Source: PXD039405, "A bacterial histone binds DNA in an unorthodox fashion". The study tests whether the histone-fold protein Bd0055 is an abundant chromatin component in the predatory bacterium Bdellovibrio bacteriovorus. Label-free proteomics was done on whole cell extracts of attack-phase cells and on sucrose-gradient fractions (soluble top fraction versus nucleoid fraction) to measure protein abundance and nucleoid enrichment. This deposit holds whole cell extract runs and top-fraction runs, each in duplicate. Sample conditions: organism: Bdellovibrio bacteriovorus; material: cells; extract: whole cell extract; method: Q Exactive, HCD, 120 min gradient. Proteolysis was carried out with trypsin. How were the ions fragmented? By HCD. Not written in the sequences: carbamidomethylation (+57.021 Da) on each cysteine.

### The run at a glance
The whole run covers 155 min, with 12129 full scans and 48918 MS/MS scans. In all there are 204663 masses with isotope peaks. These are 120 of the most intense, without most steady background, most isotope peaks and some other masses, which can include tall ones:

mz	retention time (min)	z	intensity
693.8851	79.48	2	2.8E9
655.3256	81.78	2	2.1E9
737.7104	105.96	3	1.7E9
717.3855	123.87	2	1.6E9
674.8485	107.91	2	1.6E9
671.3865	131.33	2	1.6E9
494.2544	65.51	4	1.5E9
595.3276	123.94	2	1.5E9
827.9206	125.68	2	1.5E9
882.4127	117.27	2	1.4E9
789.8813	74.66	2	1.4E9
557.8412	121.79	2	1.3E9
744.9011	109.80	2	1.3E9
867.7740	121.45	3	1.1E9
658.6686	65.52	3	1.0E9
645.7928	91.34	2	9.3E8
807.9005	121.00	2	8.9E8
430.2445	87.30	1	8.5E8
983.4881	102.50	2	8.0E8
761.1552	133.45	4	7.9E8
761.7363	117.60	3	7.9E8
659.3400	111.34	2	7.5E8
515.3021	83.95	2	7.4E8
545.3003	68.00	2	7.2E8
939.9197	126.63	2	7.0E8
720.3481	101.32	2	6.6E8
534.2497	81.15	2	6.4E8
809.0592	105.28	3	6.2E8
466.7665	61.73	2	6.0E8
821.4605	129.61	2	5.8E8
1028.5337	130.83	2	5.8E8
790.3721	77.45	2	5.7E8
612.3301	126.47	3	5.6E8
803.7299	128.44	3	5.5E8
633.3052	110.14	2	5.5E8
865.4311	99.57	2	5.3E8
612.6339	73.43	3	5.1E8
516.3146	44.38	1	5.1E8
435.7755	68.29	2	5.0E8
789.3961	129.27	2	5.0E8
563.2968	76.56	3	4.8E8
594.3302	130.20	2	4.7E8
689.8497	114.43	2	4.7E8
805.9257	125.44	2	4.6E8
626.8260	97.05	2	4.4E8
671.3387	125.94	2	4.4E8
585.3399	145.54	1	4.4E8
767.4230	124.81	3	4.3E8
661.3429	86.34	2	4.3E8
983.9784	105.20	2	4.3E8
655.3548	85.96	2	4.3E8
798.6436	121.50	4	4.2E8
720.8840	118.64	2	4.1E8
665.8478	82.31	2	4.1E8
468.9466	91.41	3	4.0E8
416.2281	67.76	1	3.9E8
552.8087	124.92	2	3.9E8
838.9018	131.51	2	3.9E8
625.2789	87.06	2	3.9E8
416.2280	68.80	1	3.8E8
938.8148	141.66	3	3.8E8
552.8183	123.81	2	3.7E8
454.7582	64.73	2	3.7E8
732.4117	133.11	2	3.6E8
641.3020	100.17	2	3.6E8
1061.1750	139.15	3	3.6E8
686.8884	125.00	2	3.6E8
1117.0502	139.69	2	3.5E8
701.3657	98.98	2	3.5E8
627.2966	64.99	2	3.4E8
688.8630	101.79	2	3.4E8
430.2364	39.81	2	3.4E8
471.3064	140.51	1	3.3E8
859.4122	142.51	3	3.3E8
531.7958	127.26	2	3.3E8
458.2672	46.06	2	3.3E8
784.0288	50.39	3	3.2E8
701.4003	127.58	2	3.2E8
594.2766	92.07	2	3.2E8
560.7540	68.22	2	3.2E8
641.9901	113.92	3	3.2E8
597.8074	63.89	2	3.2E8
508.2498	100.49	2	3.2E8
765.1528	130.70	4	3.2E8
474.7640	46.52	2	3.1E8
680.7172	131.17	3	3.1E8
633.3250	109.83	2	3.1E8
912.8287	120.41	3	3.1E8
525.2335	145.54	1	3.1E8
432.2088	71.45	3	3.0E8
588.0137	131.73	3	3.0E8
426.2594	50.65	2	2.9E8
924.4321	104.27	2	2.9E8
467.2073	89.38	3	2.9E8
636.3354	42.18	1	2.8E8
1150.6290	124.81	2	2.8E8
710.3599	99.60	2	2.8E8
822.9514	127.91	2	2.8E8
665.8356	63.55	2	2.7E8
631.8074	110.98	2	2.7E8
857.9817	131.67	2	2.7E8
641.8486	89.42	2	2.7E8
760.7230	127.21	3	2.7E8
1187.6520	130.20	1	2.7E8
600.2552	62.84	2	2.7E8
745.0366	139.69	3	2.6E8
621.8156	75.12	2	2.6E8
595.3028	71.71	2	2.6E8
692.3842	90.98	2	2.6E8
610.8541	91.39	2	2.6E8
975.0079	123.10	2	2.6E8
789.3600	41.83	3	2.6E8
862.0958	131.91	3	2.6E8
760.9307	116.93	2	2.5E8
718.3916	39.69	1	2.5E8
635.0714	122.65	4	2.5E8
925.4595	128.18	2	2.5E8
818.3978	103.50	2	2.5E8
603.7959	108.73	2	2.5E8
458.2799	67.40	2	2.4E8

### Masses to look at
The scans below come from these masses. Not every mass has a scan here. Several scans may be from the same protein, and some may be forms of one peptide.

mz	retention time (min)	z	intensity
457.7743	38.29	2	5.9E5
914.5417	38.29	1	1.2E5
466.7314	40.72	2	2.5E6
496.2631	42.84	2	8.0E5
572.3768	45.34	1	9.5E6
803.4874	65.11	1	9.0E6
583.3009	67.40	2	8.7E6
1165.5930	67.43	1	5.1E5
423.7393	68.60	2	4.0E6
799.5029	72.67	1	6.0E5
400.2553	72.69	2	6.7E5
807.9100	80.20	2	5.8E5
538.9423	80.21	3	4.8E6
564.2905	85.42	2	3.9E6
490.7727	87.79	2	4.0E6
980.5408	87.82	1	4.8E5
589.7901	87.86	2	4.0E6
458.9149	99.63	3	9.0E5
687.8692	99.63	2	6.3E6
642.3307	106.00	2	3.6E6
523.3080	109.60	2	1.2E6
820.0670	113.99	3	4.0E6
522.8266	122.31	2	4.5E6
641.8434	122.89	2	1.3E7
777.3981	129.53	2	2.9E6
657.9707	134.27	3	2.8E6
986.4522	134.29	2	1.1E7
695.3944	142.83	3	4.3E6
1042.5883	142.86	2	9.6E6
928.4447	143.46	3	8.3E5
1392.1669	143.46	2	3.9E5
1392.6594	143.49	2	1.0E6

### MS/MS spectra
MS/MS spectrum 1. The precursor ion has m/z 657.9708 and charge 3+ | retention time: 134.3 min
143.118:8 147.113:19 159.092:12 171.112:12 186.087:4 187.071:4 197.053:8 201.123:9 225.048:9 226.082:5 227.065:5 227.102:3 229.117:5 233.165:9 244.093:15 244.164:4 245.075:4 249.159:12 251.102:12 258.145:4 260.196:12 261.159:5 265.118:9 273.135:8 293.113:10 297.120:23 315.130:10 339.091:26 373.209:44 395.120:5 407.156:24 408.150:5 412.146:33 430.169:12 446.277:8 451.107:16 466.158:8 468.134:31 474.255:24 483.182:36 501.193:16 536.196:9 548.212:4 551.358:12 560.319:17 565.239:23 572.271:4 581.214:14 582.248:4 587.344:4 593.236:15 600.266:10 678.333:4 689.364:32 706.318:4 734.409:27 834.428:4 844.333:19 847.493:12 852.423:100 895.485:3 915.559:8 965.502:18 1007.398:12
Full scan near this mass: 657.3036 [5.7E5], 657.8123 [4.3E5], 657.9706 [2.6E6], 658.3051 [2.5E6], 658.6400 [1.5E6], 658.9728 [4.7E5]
Candidate sequences:
1) EGQDAVEDYIYENWIK: 99%
Peak assignments: 852.423 (y6), 483.182 (b5-H2O), 412.146 (b4-H2O), 689.364 (y5), 407.156 (int YEN), 474.255 (y7-H2O++), 297.120 (b3-H2O), 147.113 (y1), 844.333 (b8), 965.502 (y7), 560.319 (y4), 501.193 (b5), 593.236 (int YENW), 244.093 (int QD), 159.092 (immonium W), 1007.398 (b9), 171.112 (int AV), 430.169 (int ENW), 260.196 (y2), 600.266 (b6), 293.113 (int YE), 315.130 (b3), 201.123 (int VE-CO), 265.118 (int YE-CO), 446.277 (y3), 143.118 (int AV-CO), 229.117 (int VE), 227.065 (int ED-H2O), 582.248 (b6-H2O), 186.087 (int GQ), 245.075 (int ED), 187.071 (b2), 572.271 (a6)

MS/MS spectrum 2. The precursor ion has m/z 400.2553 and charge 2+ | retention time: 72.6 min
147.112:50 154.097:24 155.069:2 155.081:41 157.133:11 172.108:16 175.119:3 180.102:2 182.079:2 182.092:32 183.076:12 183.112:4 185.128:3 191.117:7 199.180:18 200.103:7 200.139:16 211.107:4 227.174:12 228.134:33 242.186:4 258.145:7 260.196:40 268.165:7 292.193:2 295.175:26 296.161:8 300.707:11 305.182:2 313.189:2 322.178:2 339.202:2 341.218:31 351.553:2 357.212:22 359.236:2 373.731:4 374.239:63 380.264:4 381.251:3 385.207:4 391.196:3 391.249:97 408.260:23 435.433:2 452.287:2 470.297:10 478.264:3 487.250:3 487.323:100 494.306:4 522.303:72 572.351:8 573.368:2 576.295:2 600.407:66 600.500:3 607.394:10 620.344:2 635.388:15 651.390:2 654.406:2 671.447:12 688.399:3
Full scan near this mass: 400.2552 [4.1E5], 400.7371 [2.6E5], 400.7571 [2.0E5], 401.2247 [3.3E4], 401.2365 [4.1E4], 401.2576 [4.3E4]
Candidate sequences:
1) QALLNLK: 99%
Peak assignments: 487.323 (y4), 391.249 (prec-H2O++), 522.303 (b5-H2O), 600.407 (y5), 374.239 (y3), 147.112 (y1), 260.196 (y2), 228.134 (int LN), 182.092 (b2-H2O), 341.218 (int LLN), 295.175 (b3-H2O), 408.260 (b4-H2O), 357.212 (y3-NH3), 199.180 (int LL-CO), 200.139 (int LN-CO), 172.108 (a2), 635.388 (b6-H2O), 671.447 (y6), 227.174 (int LL), 183.076 (b2-NH3), 157.133 (int AL-CO), 300.707 (y5++), 470.297 (y4-NH3), 296.161 (b3-NH3), 200.103 (b2), 242.186 (y2-H2O), 185.128 (int AL), 292.193 (y5-NH3++), 313.189 (b3)

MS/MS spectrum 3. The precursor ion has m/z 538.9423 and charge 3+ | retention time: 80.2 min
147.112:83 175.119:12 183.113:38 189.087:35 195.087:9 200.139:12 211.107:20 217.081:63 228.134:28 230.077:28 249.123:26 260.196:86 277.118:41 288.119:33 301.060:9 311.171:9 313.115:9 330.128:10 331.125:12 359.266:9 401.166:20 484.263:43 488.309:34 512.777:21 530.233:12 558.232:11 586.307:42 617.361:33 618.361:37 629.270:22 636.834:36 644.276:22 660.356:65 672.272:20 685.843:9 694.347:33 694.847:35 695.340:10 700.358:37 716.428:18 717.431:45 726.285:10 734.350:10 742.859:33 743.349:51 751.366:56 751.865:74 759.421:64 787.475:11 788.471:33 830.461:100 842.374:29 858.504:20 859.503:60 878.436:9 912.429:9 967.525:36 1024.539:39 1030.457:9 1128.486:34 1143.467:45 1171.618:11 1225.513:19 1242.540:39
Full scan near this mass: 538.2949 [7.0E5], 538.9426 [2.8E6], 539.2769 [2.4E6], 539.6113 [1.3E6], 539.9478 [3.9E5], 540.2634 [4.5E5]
Candidate sequences:
1) INDTFGHAVGDEVIK: 99%
Peak assignments: 830.461 (y8), 260.196 (y2), 147.112 (y1), 751.865 (y14++ iso1), 660.356 (y6), 759.421 (y7), 217.081 (int DT), 751.366 (y14++), 484.263 (y9++), 586.307 (y11++), 1024.539 (y10), 636.834 (y12++), 967.525 (y9), 189.087 (int DT-CO), 694.847 (y13++ iso1), 488.309 (y4), 694.347 (y13++), 742.859 (y14-NH3++), 228.134 (b2), 230.077 (int ND), 249.123 (int TF), 512.777 (y10++), 211.107 (b2-NH3), 401.166 (int VGDE), 331.125 (int NDT), 200.139 (a2), 1171.618 (y11), 359.266 (y3), 313.115 (int NDT-H2O), 195.087 (int GH)

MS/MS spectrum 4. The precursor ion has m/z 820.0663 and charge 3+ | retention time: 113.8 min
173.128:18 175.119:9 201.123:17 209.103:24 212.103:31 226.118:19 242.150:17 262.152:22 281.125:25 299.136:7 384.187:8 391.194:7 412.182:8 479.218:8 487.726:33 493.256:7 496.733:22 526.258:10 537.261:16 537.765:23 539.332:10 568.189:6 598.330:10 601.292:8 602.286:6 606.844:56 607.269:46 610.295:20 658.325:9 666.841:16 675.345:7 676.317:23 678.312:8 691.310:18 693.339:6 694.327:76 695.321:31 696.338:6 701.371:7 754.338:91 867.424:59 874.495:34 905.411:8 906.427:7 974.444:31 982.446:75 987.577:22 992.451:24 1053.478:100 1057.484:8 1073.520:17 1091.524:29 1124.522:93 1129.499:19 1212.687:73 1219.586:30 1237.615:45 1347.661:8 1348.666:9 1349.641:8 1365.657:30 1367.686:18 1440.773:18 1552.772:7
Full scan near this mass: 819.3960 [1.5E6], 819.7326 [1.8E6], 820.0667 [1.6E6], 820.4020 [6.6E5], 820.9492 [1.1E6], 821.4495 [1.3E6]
Candidate sequences:
1) AHGLNSNPNSVQLAADIFSEESR with an M+2 precursor: 99%
Peak assignments: 1053.478 (y9), 1124.522 (y10), 754.338 (y6), 694.327 (b7), 982.446 (y8), 867.424 (y7), 607.269 (y5), 1237.615 (y11), 487.726 (b10-H2O++), 974.444 (b10-H2O), 212.103 (int NP), 1365.657 (y12), 1219.586 (b12), 1091.524 (b11), 281.125 (int SNP-H2O), 992.451 (b10), 209.103 (b2), 676.317 (b7-H2O), 537.765 (b11-H2O++ iso1), 496.733 (b10++), 262.152 (y2), 610.295 (b12++), 242.150 (int QL), 1073.520 (b11-H2O), 666.841 (b13++), 537.261 (b11-H2O++), 526.258 (int PNSVQ), 175.119 (y1), 658.325 (b13-NH3++), 1348.666 (y12-H2O iso1), 601.292 (b12-H2O++), 905.411 (b9), 1347.661 (y12-H2O), 493.256 (b5), 391.194 (y3), 299.136 (int SNP)

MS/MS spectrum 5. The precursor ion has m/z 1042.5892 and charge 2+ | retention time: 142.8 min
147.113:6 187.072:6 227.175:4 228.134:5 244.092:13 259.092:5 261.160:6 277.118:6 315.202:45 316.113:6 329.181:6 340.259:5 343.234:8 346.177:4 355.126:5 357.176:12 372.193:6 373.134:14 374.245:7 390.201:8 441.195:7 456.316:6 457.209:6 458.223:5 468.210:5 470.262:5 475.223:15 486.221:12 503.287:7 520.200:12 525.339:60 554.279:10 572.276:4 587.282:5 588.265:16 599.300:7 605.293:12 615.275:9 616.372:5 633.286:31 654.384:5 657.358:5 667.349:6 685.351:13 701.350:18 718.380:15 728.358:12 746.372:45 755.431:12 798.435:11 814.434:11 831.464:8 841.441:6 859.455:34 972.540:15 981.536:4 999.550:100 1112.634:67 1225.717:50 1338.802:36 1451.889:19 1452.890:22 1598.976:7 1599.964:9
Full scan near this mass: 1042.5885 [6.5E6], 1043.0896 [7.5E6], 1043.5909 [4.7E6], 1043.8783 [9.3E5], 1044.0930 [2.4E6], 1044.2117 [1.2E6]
Candidate sequences:
1) IGGEEFLLILPFTEPLPAK: 99%
Peak assignments: 999.550 (y9), 1112.634 (y10), 525.339 (y5), 1225.717 (y11), 746.372 (b7), 315.202 (y3), 1338.802 (y12), 859.455 (b8), 633.286 (b6), 1452.890 (y13 iso1), 1451.889 (y13), 718.380 (a7), 972.540 (b9), 373.134 (int GGEE), 685.351 (int PFTEPL), 244.092 (int GGE), 357.176 (b4), 755.431 (y7), 605.293 (a6), 728.358 (b7-H2O), 486.221 (b5), 615.275 (b6-H2O), 390.201 (int EFL), 831.464 (a8), 503.287 (int EFLL), 374.245 (int FLL), 277.118 (int EF), 147.113 (y1), 261.160 (int FL), 187.072 (int GE), 316.113 (int GEE), 841.441 (b8-H2O), 372.193 (int EFL-H2O), 329.181 (a4), 468.210 (b5-H2O), 458.223 (a5), 228.134 (b3), 259.092 (int EE), 654.384 (y6), 340.259 (int LLI), 981.536 (y9-H2O), 346.177 (int PFT), 227.175 (int LL)

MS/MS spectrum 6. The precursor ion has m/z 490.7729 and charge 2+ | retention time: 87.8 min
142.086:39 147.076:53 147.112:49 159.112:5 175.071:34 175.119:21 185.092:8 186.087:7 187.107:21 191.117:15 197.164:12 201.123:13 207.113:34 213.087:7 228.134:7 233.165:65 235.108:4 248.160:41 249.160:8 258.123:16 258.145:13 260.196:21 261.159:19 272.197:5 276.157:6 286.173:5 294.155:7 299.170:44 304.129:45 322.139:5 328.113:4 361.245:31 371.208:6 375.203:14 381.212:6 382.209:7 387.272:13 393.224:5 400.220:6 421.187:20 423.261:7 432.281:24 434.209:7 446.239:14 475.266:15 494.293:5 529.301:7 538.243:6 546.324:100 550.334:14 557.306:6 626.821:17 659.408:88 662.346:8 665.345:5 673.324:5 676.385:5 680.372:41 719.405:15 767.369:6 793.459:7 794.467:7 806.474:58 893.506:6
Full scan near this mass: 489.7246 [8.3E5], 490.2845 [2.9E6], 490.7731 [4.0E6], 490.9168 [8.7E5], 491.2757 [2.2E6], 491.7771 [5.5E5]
Candidate sequences:
1) SSFINALTK: 99%
Peak assignments: 546.324 (y5), 659.408 (y6), 233.165 (int FI-CO), 806.474 (y7), 147.076 (a2), 147.112 (y1), 304.129 (b3-H2O), 299.170 (int INA), 248.160 (y2), 207.113 (int SF-CO), 175.071 (b2), 361.245 (y3), 432.281 (y4), 261.159 (int FI), 375.203 (int FIN), 446.239 (int FINA), 529.301 (y5-NH3), 228.134 (int IN), 186.087 (int NA), 400.220 (int NALT), 893.506 (y8), 322.139 (b3), 235.108 (int SF)
Probably mixed in: GVHVVTVNDYLVR [z=3] - 175.119 (y1), 294.155 (b3), 387.272 (y3), 393.224 (b4), 550.334 (y4)

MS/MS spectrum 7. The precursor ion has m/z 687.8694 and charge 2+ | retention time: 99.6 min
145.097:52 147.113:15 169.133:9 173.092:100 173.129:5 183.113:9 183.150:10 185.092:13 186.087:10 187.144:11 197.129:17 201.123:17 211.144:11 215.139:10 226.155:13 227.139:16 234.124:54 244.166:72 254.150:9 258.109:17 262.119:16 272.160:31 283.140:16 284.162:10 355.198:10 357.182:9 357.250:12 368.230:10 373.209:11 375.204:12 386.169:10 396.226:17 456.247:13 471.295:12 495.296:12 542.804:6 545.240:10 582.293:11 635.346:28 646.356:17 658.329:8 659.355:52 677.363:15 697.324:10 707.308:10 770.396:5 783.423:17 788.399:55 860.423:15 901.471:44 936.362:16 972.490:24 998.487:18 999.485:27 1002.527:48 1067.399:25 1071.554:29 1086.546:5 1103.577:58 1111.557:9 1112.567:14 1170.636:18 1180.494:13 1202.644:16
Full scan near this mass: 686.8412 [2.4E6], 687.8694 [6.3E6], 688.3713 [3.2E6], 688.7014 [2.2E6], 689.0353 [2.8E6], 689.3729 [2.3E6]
Candidate sequences:
1) TAVTTLEGMNLPK: 99%
Peak assignments: 173.092 (b2), 244.166 (y2), 1103.577 (y10), 788.399 (y7), 145.097 (a2), 659.355 (y6), 1002.527 (y9), 901.471 (y8), 272.160 (b3), 201.123 (int VT), 197.129 (int TL-H2O), 227.139 (y2-NH3), 1202.644 (y11), 147.113 (y1), 226.155 (y2-H2O), 456.247 (b5-H2O), 357.250 (y3), 471.295 (y4), 373.209 (b4), 211.144 (int LP), 187.144 (int TL-CO), 215.139 (int TL), 183.150 (int LP-CO), 355.198 (b4-H2O), 254.150 (b3-H2O), 183.113 (int VT-H2O), 1086.546 (y10-NH3), 770.396 (y7-H2O), 173.129 (int VT-CO)

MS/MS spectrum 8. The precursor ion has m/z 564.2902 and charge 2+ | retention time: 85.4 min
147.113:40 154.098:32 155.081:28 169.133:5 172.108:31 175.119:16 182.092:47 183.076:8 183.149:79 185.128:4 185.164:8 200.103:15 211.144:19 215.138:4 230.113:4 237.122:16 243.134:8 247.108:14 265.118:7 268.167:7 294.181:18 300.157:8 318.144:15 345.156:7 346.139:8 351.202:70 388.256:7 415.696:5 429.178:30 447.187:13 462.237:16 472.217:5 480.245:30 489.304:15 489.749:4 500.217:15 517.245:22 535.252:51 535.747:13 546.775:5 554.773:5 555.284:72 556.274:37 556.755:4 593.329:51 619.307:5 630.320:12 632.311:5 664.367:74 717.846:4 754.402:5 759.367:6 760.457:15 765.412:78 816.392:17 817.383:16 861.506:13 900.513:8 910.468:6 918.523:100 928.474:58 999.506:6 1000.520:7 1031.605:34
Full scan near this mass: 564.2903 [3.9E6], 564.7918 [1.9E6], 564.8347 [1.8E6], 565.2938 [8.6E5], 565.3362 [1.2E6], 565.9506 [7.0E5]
Candidate sequences:
1) QAYTALEGFK: 99%
Peak assignments: 765.412 (y7), 664.367 (y6), 555.284 (prec-H2O++), 351.202 (y3), 928.474 (y8), 593.329 (y5), 535.252 (b5), 182.092 (b2-H2O), 147.113 (y1), 172.108 (a2), 480.245 (y4), 517.245 (b5-H2O), 294.181 (y2), 816.392 (b8-H2O), 237.122 (int YT-CO), 462.237 (y4-H2O), 200.103 (b2), 247.108 (int YT-H2O), 447.187 (b4-NH3), 630.320 (b6-H2O), 300.157 (int LEG), 183.076 (b2-NH3), 243.134 (int LE), 346.139 (b3-NH3), 345.156 (b3-H2O), 265.118 (int YT), 759.367 (b7-H2O), 910.468 (y8-H2O), 999.506 (y9), 185.128 (int AL), 215.138 (int LE-CO)

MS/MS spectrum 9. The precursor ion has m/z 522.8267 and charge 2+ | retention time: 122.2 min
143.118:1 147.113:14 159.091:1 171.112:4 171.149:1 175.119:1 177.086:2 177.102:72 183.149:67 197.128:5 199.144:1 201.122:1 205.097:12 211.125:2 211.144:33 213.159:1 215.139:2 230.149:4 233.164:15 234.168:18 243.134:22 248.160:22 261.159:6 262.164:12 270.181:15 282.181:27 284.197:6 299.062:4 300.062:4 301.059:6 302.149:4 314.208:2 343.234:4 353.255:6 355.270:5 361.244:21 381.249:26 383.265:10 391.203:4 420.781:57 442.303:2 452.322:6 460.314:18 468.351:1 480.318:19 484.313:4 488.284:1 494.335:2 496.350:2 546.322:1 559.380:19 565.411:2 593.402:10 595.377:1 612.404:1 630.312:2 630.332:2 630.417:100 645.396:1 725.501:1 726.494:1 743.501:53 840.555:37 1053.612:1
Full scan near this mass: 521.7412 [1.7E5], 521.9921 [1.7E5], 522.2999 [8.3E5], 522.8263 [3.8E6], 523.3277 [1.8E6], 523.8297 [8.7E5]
Candidate sequences:
1) GFPLAVVLTK: 99%
Peak assignments: 630.417 (y6), 177.102 (a2), 183.149 (int PL-CO), 420.781 (y8++), 743.501 (y7), 840.555 (y8), 211.144 (int PL), 282.181 (int PLA), 381.249 (int PLAV), 248.160 (y2), 361.244 (y3), 480.318 (int PLAVV), 559.380 (y5), 460.314 (y4), 270.181 (int AVV), 147.113 (y1), 205.097 (b2), 593.402 (int PLAVVL), 383.265 (int LAVV), 284.197 (int LAV), 197.128 (int LT-H2O), 302.149 (b3), 230.149 (y2-H2O), 171.112 (int AV), 343.234 (y3-H2O), 215.139 (int LT), 442.303 (y4-H2O), 314.208 (int VLT), 213.159 (int VL), 143.118 (int AV-CO), 171.149 (int VV-CO), 612.404 (y6-H2O), 199.144 (int VV)

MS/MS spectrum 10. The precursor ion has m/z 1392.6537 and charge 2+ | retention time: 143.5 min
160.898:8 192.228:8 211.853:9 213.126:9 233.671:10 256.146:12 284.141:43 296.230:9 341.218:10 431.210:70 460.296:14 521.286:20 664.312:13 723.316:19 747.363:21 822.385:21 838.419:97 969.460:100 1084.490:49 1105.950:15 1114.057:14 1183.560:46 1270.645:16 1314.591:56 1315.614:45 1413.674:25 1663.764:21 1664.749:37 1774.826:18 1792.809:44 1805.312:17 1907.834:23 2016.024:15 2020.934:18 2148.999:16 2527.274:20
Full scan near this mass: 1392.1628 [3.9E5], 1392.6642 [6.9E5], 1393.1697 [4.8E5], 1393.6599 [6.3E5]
Candidate sequences:
1) LLNFFELDQ(deam)SYVMVDMPGYGFAAR: 95%
Peak assignments: 969.460 (y9), 838.419 (y8), 1314.591 (y12), 1084.490 (y10), 1183.560 (y11), 1792.809 (y16), 1413.674 (y13), 1907.834 (y17), 1663.764 (y15), 747.363 (b6-NH3), 521.286 (y5), 1774.826 (y16-H2O), 2020.934 (y18), 341.218 (b3)

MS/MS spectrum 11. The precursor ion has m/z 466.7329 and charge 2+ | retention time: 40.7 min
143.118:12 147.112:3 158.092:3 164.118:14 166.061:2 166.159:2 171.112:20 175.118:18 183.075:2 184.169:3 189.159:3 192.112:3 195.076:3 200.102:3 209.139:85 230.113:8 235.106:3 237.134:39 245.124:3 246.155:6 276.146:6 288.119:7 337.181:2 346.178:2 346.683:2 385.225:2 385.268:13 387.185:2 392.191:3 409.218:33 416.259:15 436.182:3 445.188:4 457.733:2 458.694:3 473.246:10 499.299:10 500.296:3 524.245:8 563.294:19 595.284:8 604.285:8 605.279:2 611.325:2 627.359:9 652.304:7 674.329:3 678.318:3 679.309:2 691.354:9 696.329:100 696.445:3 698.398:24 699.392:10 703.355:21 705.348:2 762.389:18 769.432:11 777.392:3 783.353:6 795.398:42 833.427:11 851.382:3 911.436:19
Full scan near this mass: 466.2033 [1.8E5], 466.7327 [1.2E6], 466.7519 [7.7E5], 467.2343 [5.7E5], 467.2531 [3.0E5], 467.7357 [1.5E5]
Candidate sequences:
1) HVTADFSR: 99%
Peak assignments: 696.329 (y6), 209.139 (a2), 795.398 (y7), 237.134 (b2), 409.218 (b4), 175.118 (y1), 524.245 (b5), 595.284 (y5), 288.119 (int TAD), 235.106 (int FS), 678.318 (y6-H2O), 777.392 (y7-H2O), 245.124 (y2-NH3), 158.092 (y1-NH3), 392.191 (y3-NH3), 679.309 (y6-NH3), 387.185 (int VTAD)
Probably mixed in: VAAQM(ox)GLAR [z=2] - 171.112 (b2), 246.155 (y2), 416.259 (y4), 563.294 (y5), 691.354 (y6), 762.389 (y7), 833.427 (y8)

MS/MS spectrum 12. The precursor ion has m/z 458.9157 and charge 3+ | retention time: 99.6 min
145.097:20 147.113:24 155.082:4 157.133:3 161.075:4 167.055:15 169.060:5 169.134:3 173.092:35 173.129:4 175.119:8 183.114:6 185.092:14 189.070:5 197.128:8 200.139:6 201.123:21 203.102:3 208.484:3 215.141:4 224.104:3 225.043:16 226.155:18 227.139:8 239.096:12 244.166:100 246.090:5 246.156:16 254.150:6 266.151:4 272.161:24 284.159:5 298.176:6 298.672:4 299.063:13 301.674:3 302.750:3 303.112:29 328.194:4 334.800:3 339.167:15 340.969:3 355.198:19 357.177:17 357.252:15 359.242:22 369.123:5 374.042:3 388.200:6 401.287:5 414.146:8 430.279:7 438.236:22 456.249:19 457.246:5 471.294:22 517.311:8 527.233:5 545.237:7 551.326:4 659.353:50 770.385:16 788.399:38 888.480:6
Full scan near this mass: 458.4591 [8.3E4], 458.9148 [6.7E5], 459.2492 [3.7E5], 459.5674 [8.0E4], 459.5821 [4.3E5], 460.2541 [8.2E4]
Same neutral mass as scan 7, in a different charge state and at about the same time. Recurring here: scan 7's b2, b3, y1, y2, y3, y4, y6 and y7.
Candidate sequences:
1) TAVTTLEGMNLPK: 99%
Peak assignments: 244.166 (y2), 659.353 (y6), 788.399 (y7), 173.092 (b2), 303.112 (int GMN), 147.113 (y1), 272.161 (b3), 471.294 (y4), 201.123 (int VT), 145.097 (a2), 355.198 (b4-H2O), 456.249 (b5-H2O), 226.155 (y2-H2O), 770.385 (y7-H2O), 357.252 (y3), 185.092 (int TT-H2O), 197.128 (int TL-H2O), 227.139 (y2-NH3), 254.150 (b3-H2O), 183.114 (int VT-H2O), 246.090 (int MN), 189.070 (int GM), 215.141 (int TL), 155.082 (b2-H2O), 161.075 (int GM-CO), 173.129 (int VT-CO), 301.674 (y5++), 203.102 (int TT)

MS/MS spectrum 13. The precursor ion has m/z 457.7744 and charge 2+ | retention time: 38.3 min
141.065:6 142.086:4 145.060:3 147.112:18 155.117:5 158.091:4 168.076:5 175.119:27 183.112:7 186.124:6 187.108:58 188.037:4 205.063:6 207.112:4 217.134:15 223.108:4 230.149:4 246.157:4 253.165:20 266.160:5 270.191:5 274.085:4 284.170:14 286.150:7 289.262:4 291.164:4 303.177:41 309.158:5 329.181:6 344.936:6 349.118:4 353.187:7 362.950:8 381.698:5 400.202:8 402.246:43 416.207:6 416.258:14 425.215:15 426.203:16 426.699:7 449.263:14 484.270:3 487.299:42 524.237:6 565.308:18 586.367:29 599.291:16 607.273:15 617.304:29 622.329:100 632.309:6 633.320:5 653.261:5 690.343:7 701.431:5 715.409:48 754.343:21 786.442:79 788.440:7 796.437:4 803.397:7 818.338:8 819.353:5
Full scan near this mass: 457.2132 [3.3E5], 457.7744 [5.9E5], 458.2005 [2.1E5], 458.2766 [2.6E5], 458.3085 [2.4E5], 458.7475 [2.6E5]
Candidate sequences:
1) KAEVAIAGR: 99%
Peak assignments: 786.442 (y8), 715.409 (y7), 487.299 (y5), 303.177 (y3), 586.367 (y6), 175.119 (y1), 449.263 (prec-NH3++), 416.258 (y4), 286.150 (y3-NH3), 183.112 (b2-NH3), 329.181 (b3), 158.091 (y1-NH3)

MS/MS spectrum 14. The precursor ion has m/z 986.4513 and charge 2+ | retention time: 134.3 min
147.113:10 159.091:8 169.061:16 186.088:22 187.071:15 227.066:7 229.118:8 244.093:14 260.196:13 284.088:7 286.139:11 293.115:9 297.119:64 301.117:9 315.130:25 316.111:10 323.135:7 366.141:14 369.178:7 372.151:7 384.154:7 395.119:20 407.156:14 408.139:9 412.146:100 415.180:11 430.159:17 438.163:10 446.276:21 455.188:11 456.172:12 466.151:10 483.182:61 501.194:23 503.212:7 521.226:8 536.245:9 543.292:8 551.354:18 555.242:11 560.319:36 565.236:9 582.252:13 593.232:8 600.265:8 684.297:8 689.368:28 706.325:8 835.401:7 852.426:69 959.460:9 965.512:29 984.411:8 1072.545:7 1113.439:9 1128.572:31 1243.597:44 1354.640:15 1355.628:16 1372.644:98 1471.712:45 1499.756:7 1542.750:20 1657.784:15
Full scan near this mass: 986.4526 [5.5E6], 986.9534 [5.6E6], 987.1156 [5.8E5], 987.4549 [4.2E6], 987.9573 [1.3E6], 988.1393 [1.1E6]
Same neutral mass as scan 1, in a different charge state and at about the same time. Shared peaks include scan 1's b6, y1, y2, y3, y4, y5, y6 and y7.
Candidate sequences:
1) EGQDAVEDYIYENWIK: 99%
Peak assignments: 412.146 (b4-H2O), 1372.644 (y10), 852.426 (y6), 297.119 (b3-H2O), 483.182 (b5-H2O), 1471.712 (y11), 1243.597 (y9), 560.319 (y4), 1128.572 (y8), 965.512 (y7), 689.368 (y5), 315.130 (b3), 501.194 (b5), 186.088 (int GQ), 446.276 (y3), 1542.750 (y12), 430.159 (b4), 169.061 (b2-H2O), 1355.628 (y10-NH3), 1657.784 (y13), 1354.640 (y10-H2O), 187.071 (b2), 407.156 (int YEN), 244.093 (int QD), 260.196 (y2), 582.252 (b6-H2O), 286.139 (int DAV), 555.242 (int DYIY), 415.180 (int DAVE), 147.113 (y1), 301.117 (int GQD), 408.139 (int EDY), 293.115 (int YE), 593.232 (int YENW), 159.091 (immonium W), 229.118 (int VE), 521.226 (int EDYI), 543.292 (y4-NH3), 600.265 (b6), 372.151 (int GQDA), 835.401 (y6-NH3)

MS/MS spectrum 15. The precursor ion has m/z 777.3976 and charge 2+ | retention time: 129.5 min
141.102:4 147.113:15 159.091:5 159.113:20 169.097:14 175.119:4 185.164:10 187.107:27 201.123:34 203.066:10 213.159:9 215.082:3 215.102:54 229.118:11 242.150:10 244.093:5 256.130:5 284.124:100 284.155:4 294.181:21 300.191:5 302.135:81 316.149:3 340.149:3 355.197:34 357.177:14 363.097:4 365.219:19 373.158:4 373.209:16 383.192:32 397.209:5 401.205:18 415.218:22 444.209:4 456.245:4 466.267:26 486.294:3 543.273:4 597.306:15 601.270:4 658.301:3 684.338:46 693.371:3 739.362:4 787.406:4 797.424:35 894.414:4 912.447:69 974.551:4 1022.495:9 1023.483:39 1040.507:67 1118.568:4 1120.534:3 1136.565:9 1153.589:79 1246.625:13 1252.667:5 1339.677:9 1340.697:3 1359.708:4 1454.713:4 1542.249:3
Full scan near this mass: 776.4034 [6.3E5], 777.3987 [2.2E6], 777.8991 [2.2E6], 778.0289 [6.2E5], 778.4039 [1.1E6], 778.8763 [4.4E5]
Candidate sequences:
1) VDSVLQDISMTAFK: 99%
Peak assignments: 284.124 (b3-H2O), 302.135 (b3), 1153.589 (y10), 912.447 (y8), 1040.507 (y9), 215.102 (b2), 684.338 (y6), 1023.483 (y9-NH3), 797.424 (y7), 201.123 (int IS), 383.192 (b4-H2O), 187.107 (a2), 466.267 (y4), 415.218 (int DSVL), 294.181 (y2), 365.219 (y3), 401.205 (b4), 373.209 (a4), 147.113 (y1), 597.306 (y5), 357.177 (int LQD), 229.118 (int DI), 185.164 (int VL-CO), 242.150 (int LQ), 203.066 (int DS), 213.159 (int VL), 1339.677 (y12), 1022.495 (y9-H2O), 1136.565 (y10-NH3), 1252.667 (y11), 300.191 (int SVL), 244.093 (int QD), 444.209 (int QDIS), 456.245 (int VLQD), 1454.713 (y13), 739.362 (b7-H2O), 316.149 (int DIS)

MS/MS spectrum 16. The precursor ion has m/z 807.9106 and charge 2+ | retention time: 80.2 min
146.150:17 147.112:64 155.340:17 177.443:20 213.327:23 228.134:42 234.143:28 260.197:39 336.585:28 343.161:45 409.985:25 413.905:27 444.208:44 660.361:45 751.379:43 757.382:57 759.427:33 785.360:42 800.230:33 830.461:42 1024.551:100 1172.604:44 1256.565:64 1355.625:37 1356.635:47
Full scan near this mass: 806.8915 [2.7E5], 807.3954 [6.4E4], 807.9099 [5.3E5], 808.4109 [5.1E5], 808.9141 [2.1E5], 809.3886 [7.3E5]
The same neutral mass as scan 3, in a different charge state and at about the same time. Recurring here: scan 3's b2, y1, y2, y6, y7, y8, y10 and y14++.
Candidate sequences:
1) INDTFGHAVGDEVIK: 99%
Peak assignments: 1024.551 (y10), 1256.565 (b12), 147.112 (y1), 1356.635 (b13 iso1), 660.361 (y6), 343.161 (b3), 444.208 (b4), 751.379 (y14++), 830.461 (y8), 228.134 (b2), 785.360 (b7), 260.197 (y2), 1355.625 (b13), 759.427 (y7)

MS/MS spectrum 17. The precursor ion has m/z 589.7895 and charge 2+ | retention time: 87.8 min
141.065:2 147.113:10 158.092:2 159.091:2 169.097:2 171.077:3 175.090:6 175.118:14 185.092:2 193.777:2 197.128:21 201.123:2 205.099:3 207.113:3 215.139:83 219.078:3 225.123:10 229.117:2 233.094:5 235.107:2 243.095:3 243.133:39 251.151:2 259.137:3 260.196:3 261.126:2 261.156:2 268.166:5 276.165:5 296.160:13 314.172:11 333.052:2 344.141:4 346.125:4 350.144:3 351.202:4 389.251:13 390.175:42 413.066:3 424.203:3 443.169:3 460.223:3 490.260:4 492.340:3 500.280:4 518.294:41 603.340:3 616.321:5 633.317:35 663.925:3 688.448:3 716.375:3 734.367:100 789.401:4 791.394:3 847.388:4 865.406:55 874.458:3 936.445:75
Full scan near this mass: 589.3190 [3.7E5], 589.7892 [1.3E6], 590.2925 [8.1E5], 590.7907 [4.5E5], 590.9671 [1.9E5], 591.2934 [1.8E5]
Candidate sequences:
1) ELAMTDELTR: 99%
Peak assignments: 734.367 (y6), 215.139 (a2), 936.445 (y8), 865.406 (y7), 518.294 (y4), 243.133 (b2), 633.317 (y5), 175.118 (y1), 389.251 (y3), 296.160 (b3-H2O), 314.172 (b3), 225.123 (b2-H2O), 233.094 (int MT), 276.165 (y2), 346.125 (int TDE), 847.388 (y7-H2O), 500.280 (y4-H2O), 424.203 (y7-H2O++), 259.137 (y2-NH3), 205.099 (int MT-CO), 158.092 (y1-NH3)

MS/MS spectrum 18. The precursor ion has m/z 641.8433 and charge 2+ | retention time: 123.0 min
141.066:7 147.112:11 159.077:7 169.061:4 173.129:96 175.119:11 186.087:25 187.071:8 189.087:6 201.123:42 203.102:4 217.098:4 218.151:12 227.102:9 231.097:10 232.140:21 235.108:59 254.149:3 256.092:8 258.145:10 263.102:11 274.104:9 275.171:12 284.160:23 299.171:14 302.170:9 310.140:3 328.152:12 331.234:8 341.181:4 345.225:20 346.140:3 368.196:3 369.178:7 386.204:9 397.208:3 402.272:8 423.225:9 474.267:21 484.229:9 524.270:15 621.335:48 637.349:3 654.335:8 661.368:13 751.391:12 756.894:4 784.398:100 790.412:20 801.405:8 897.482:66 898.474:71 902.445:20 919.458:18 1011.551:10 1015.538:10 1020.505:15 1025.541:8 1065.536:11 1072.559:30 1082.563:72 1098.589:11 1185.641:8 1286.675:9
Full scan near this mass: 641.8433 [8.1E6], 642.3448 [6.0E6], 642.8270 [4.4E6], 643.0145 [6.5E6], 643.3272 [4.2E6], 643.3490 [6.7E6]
Candidate sequences:
1) SLGQLYFELGR: 99%
Peak assignments: 784.398 (y6), 173.129 (a2), 1082.563 (y9), 897.482 (y7), 621.335 (y5), 201.123 (b2), 186.087 (int GQ), 474.267 (y4), 232.140 (y2), 345.225 (y3), 299.171 (int LGQ), 175.119 (y1), 1065.536 (y9-NH3), 258.145 (b3), 386.204 (b4), 1025.541 (y8), 369.178 (b4-NH3), 368.196 (b4-H2O)
Probably mixed in: GESIFNITFEK [z=2] - 147.112 (y1), 187.071 (b2), 274.104 (b3), 423.225 (y3), 524.270 (y4), 1011.551 (y8), 1098.589 (y9)

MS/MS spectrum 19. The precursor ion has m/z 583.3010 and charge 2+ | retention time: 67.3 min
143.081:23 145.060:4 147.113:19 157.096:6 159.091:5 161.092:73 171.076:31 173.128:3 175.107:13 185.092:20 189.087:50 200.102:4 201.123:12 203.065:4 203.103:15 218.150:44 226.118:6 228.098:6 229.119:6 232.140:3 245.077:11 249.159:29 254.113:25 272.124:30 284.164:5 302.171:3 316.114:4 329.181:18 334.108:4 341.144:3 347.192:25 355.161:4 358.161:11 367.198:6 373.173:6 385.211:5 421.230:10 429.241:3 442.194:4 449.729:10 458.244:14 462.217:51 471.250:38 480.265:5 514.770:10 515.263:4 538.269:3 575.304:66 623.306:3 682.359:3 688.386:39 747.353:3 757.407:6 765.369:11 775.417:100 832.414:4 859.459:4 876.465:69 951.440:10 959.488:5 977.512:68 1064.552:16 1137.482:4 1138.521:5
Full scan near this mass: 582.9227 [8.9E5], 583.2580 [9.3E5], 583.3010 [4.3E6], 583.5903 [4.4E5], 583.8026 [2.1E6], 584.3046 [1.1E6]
Candidate sequences:
1) TSTTSLIDEAK: 99%
Peak assignments: 775.417 (y7), 161.092 (a2), 876.465 (y8), 977.512 (y9), 575.304 (y5), 462.217 (y4), 189.087 (b2), 218.150 (y2), 688.386 (y6), 171.076 (b2-H2O), 272.124 (b3-H2O), 347.192 (y3), 185.092 (int TT-H2O), 147.113 (y1), 329.181 (y3-H2O), 1064.552 (y10), 203.103 (int TT), 175.107 (int TT-CO), 201.123 (y2-NH3), 358.161 (int IDE), 245.077 (int DE), 373.173 (b4-H2O), 229.119 (int ID), 757.407 (y7-H2O), 316.114 (int DEA), 302.171 (int TSL)

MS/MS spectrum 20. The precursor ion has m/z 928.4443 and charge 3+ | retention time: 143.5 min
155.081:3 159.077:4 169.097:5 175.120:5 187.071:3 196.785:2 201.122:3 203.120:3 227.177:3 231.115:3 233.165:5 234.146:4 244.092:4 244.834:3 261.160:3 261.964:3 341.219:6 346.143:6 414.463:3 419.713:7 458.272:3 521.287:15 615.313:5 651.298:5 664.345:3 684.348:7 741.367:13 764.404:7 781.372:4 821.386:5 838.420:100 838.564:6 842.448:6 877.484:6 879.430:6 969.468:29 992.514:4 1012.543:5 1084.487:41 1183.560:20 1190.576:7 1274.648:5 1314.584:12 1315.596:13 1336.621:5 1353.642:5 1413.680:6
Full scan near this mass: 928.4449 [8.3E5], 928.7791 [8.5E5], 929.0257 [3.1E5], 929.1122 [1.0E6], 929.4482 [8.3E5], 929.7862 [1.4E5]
Relative to scan 10, the neutral mass is about 0.98 Da lighter. Recurring here: that scan's b3, y5, y8, y9, y10, y11, y12 and y13.
Candidate sequences:
1) LLNFFELDQSYVMVDMPGYGFAAR: 99%
Peak assignments: 838.420 (y8), 1084.487 (y10), 969.468 (y9), 1183.560 (y11), 521.287 (y5), 741.367 (y7), 1315.596 (y12 iso1), 1314.584 (y12), 684.348 (y6), 419.713 (y8++), 764.404 (b6), 1190.576 (b10-NH3), 341.219 (b3), 1413.680 (y13), 877.484 (b7), 346.143 (int MVD), 821.386 (y8-NH3), 1353.642 (b11-NH3), 175.120 (y1), 992.514 (b8), 244.092 (int DQ), 227.177 (b2), 155.081 (int PG), 231.115 (int VM), 203.120 (int VM-CO)

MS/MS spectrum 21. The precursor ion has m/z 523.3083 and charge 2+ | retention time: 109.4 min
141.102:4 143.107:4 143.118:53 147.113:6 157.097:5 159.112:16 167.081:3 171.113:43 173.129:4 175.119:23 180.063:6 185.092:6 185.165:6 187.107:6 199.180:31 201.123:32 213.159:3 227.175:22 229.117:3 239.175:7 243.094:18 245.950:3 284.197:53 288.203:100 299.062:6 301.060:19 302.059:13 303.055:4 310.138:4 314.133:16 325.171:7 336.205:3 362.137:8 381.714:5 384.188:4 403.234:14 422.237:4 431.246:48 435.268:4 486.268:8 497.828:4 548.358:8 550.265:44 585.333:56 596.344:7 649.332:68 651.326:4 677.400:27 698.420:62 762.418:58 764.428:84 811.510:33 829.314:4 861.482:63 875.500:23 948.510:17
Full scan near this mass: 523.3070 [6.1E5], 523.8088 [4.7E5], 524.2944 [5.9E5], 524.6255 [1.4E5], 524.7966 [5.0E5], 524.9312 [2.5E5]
Candidate sequences:
1) GLLLVM(ox)DIR: 99%
Peak assignments: 288.203 (y2), 649.332 (y5), 698.420 (y6-CH4SO), 762.418 (y6), 585.333 (y5-CH4SO), 143.118 (a2), 284.197 (b3), 550.265 (y4), 171.113 (b2), 201.123 (int DI-CO), 199.180 (int LL-CO), 875.500 (y7), 175.119 (y1), 227.175 (int LL), 403.234 (y3), 486.268 (y4-CH4SO), 362.137 (int VM(ox)D), 325.171 (y5++), 185.165 (int LV-CO), 381.714 (y6++), 213.159 (int LV), 229.117 (int DI)
Probably mixed in: VSPSELLFR [z=2] - 187.107 (b2), 435.268 (y3), 548.358 (y4), 677.400 (y5), 764.428 (y6), 861.482 (y7), 948.510 (y8)

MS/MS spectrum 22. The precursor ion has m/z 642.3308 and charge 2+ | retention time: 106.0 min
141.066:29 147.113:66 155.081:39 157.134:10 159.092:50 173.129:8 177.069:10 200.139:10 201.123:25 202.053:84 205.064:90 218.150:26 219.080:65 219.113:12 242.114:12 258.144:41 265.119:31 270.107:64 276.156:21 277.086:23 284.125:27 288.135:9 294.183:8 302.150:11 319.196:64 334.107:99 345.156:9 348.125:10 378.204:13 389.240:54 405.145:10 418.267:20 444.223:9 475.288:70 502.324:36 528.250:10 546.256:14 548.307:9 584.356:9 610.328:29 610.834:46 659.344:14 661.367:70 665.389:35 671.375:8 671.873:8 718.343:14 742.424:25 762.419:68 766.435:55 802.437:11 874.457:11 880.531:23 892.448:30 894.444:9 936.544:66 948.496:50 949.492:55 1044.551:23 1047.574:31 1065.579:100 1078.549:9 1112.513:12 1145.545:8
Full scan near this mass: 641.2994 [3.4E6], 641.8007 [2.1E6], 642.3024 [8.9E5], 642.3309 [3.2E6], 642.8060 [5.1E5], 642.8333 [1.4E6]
Candidate sequences:
1) AM(ox)EGLTYLLEK: 99%
Peak assignments: 1065.579 (y9), 334.107 (int M(ox)EG), 147.113 (y1), 936.544 (y8), 219.080 (b2), 766.435 (y6), 389.240 (y3), 258.144 (y2-H2O), 155.081 (b2-CH4SO), 502.324 (y4), 665.389 (y5), 1047.574 (y9-H2O), 284.125 (b3-CH4SO), 276.156 (y2), 718.343 (b7-CH4SO), 378.204 (int LTY), 348.125 (b3), 405.145 (b4)

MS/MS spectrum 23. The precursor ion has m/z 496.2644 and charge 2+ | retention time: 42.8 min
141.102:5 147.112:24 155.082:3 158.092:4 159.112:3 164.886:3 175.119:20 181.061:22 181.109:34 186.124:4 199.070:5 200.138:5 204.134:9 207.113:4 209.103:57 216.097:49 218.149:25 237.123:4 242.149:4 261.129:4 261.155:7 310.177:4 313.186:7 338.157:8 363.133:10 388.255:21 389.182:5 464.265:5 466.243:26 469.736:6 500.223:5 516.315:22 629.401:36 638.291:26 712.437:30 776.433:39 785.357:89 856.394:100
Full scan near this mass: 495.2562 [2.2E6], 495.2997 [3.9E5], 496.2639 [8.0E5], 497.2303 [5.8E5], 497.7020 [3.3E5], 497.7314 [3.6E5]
Candidate sequences:
1) SQM(ox)LQAVAK: 99%
Peak assignments: 216.097 (b2), 776.433 (y7), 629.401 (y6), 712.437 (y7-CH4SO), 218.149 (y2), 147.112 (y1), 516.315 (y5), 388.255 (y4), 363.133 (b3), 313.186 (int LQA), 199.070 (b2-NH3), 200.138 (y2-H2O), 389.182 (int QM(ox)L), 464.265 (prec-CH4SO++), 242.149 (int AVA)

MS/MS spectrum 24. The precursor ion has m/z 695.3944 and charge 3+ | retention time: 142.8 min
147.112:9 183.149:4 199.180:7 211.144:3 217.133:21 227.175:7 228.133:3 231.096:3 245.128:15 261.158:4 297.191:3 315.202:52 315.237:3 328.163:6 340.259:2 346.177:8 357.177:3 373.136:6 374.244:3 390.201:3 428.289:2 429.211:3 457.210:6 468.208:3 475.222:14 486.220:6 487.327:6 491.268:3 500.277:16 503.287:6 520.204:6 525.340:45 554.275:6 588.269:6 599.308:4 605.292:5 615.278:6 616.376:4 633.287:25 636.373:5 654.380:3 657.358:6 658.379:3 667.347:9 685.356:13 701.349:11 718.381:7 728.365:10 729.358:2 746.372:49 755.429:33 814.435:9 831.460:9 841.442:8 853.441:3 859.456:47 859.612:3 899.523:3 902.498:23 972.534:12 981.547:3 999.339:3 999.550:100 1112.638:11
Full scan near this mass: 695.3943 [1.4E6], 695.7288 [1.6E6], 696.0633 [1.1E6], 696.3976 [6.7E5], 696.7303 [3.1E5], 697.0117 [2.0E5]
The same neutral mass as scan 5, at another charge and at about the same time. Recurring here: scan 5's b9, y1, y3, y5, y6, y7, y9 and y10.
Candidate sequences:
1) IGGEEFLLILPFTEPLPAK: 99%
Peak assignments: 999.550 (y9), 315.202 (y3), 746.372 (b7), 859.456 (b8), 525.340 (y5), 755.429 (y7), 633.287 (b6), 902.498 (y8), 217.133 (int PF-CO), 500.277 (y9++), 245.128 (int PF), 475.222 (int PFTE), 685.356 (int PFTEPL), 972.534 (b9), 1112.638 (y10), 728.365 (b7-H2O), 831.460 (a8), 147.112 (y1), 346.177 (int PFT), 841.442 (b8-H2O), 718.381 (a7), 227.175 (int LL), 199.180 (int LL-CO), 503.287 (int EFLL), 615.278 (b6-H2O), 328.163 (int PFT-H2O), 373.136 (int GGEE), 487.327 (int FLLI), 486.220 (b5), 636.373 (y6-H2O), 605.292 (a6), 261.158 (int FL), 183.149 (int LP-CO), 374.244 (int FLL), 390.201 (int EFL), 981.547 (y9-H2O), 231.096 (int TE), 654.380 (y6), 211.144 (int LP), 297.191 (y3-H2O), 357.177 (b4), 228.133 (b3), 468.208 (b5-H2O), 491.268 (y9-H2O++), 340.259 (int LLI), 428.289 (y4)

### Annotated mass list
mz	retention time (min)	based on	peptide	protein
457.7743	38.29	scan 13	KAEVAIAGR	engB
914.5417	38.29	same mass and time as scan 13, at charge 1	KAEVAIAGR	engB
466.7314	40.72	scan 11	HVTADFSR	Short-chain dehydrogenase (Q6MQX5)
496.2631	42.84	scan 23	SQM(ox)LQAVAK	engB
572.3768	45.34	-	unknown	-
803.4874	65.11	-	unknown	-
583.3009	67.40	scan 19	TSTTSLIDEAK	diguanylate cyclase (Q6MGZ9)
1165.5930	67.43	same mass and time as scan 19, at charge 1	TSTTSLIDEAK	diguanylate cyclase (Q6MGZ9)
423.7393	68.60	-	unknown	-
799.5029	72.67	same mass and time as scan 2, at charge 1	QALLNLK	diguanylate cyclase (Q6MGZ9)
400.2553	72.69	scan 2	QALLNLK	diguanylate cyclase (Q6MGZ9)
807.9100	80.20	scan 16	INDTFGHAVGDEVIK	diguanylate cyclase (Q6MGZ9)
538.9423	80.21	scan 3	INDTFGHAVGDEVIK	diguanylate cyclase (Q6MGZ9)
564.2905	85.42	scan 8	QAYTALEGFK	diguanylate cyclase (Q6MGZ9)
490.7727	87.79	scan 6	SSFINALTK	engB
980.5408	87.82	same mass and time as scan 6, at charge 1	SSFINALTK	engB
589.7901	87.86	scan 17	ELAMTDELTR	diguanylate cyclase (Q6MGZ9)
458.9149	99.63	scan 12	TAVTTLEGMNLPK	diguanylate cyclase (Q6MGZ9)
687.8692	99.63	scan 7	TAVTTLEGMNLPK	diguanylate cyclase (Q6MGZ9)
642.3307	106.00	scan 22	AM(ox)EGLTYLLEK	diguanylate cyclase (Q6MGZ9)
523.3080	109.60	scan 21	GLLLVM(ox)DIR	engB
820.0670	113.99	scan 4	AHGLNSNPNSVQLAADIFSEESR with an M+2 precursor	diguanylate cyclase (Q6MGZ9)
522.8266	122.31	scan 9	GFPLAVVLTK	engB
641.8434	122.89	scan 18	SLGQLYFELGR	diguanylate cyclase (Q6MGZ9)
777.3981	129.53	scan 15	VDSVLQDISMTAFK	Short-chain dehydrogenase (Q6MQX5)
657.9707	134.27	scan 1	EGQDAVEDYIYENWIK	engB
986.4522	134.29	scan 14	EGQDAVEDYIYENWIK	engB
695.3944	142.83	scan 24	IGGEEFLLILPFTEPLPAK	diguanylate cyclase (Q6MGZ9)
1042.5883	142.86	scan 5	IGGEEFLLILPFTEPLPAK	diguanylate cyclase (Q6MGZ9)
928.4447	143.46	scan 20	LLNFFELDQSYVMVDMPGYGFAAR	engB
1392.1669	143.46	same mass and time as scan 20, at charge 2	LLNFFELDQSYVMVDMPGYGFAAR	engB
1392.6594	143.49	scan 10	LLNFFELDQ(deam)SYVMVDMPGYGFAAR	engB

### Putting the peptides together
- Scans 1, 6, 9, 10, 13, 14, 20, 21 and 23: 7 peptides of Probable GTP-binding protein EngB (engB, Q6MPP2). These scans cover residues 31-39, 45-53, 68-91, 115-123, 141-150, 157-165 and 184-199 of its 200 residues.
- Scans 2, 3, 4, 5, 7, 8, 12, 16, 17, 18, 19, 22 and 24: 10 peptides of diguanylate cyclase (Bd3766, Q6MGZ9). These scans cover residues 29-39, 126-136, 292-315, 325-331, 333-355, 365-374, 459-468, 506-520 and 539-557 of its 627 residues.
- Scans 11 and 15: 2 peptides of Short-chain dehydrogenase (Bd0327, Q6MQX5). These scans cover residues 45-52 and 60-73 of its 251 residues.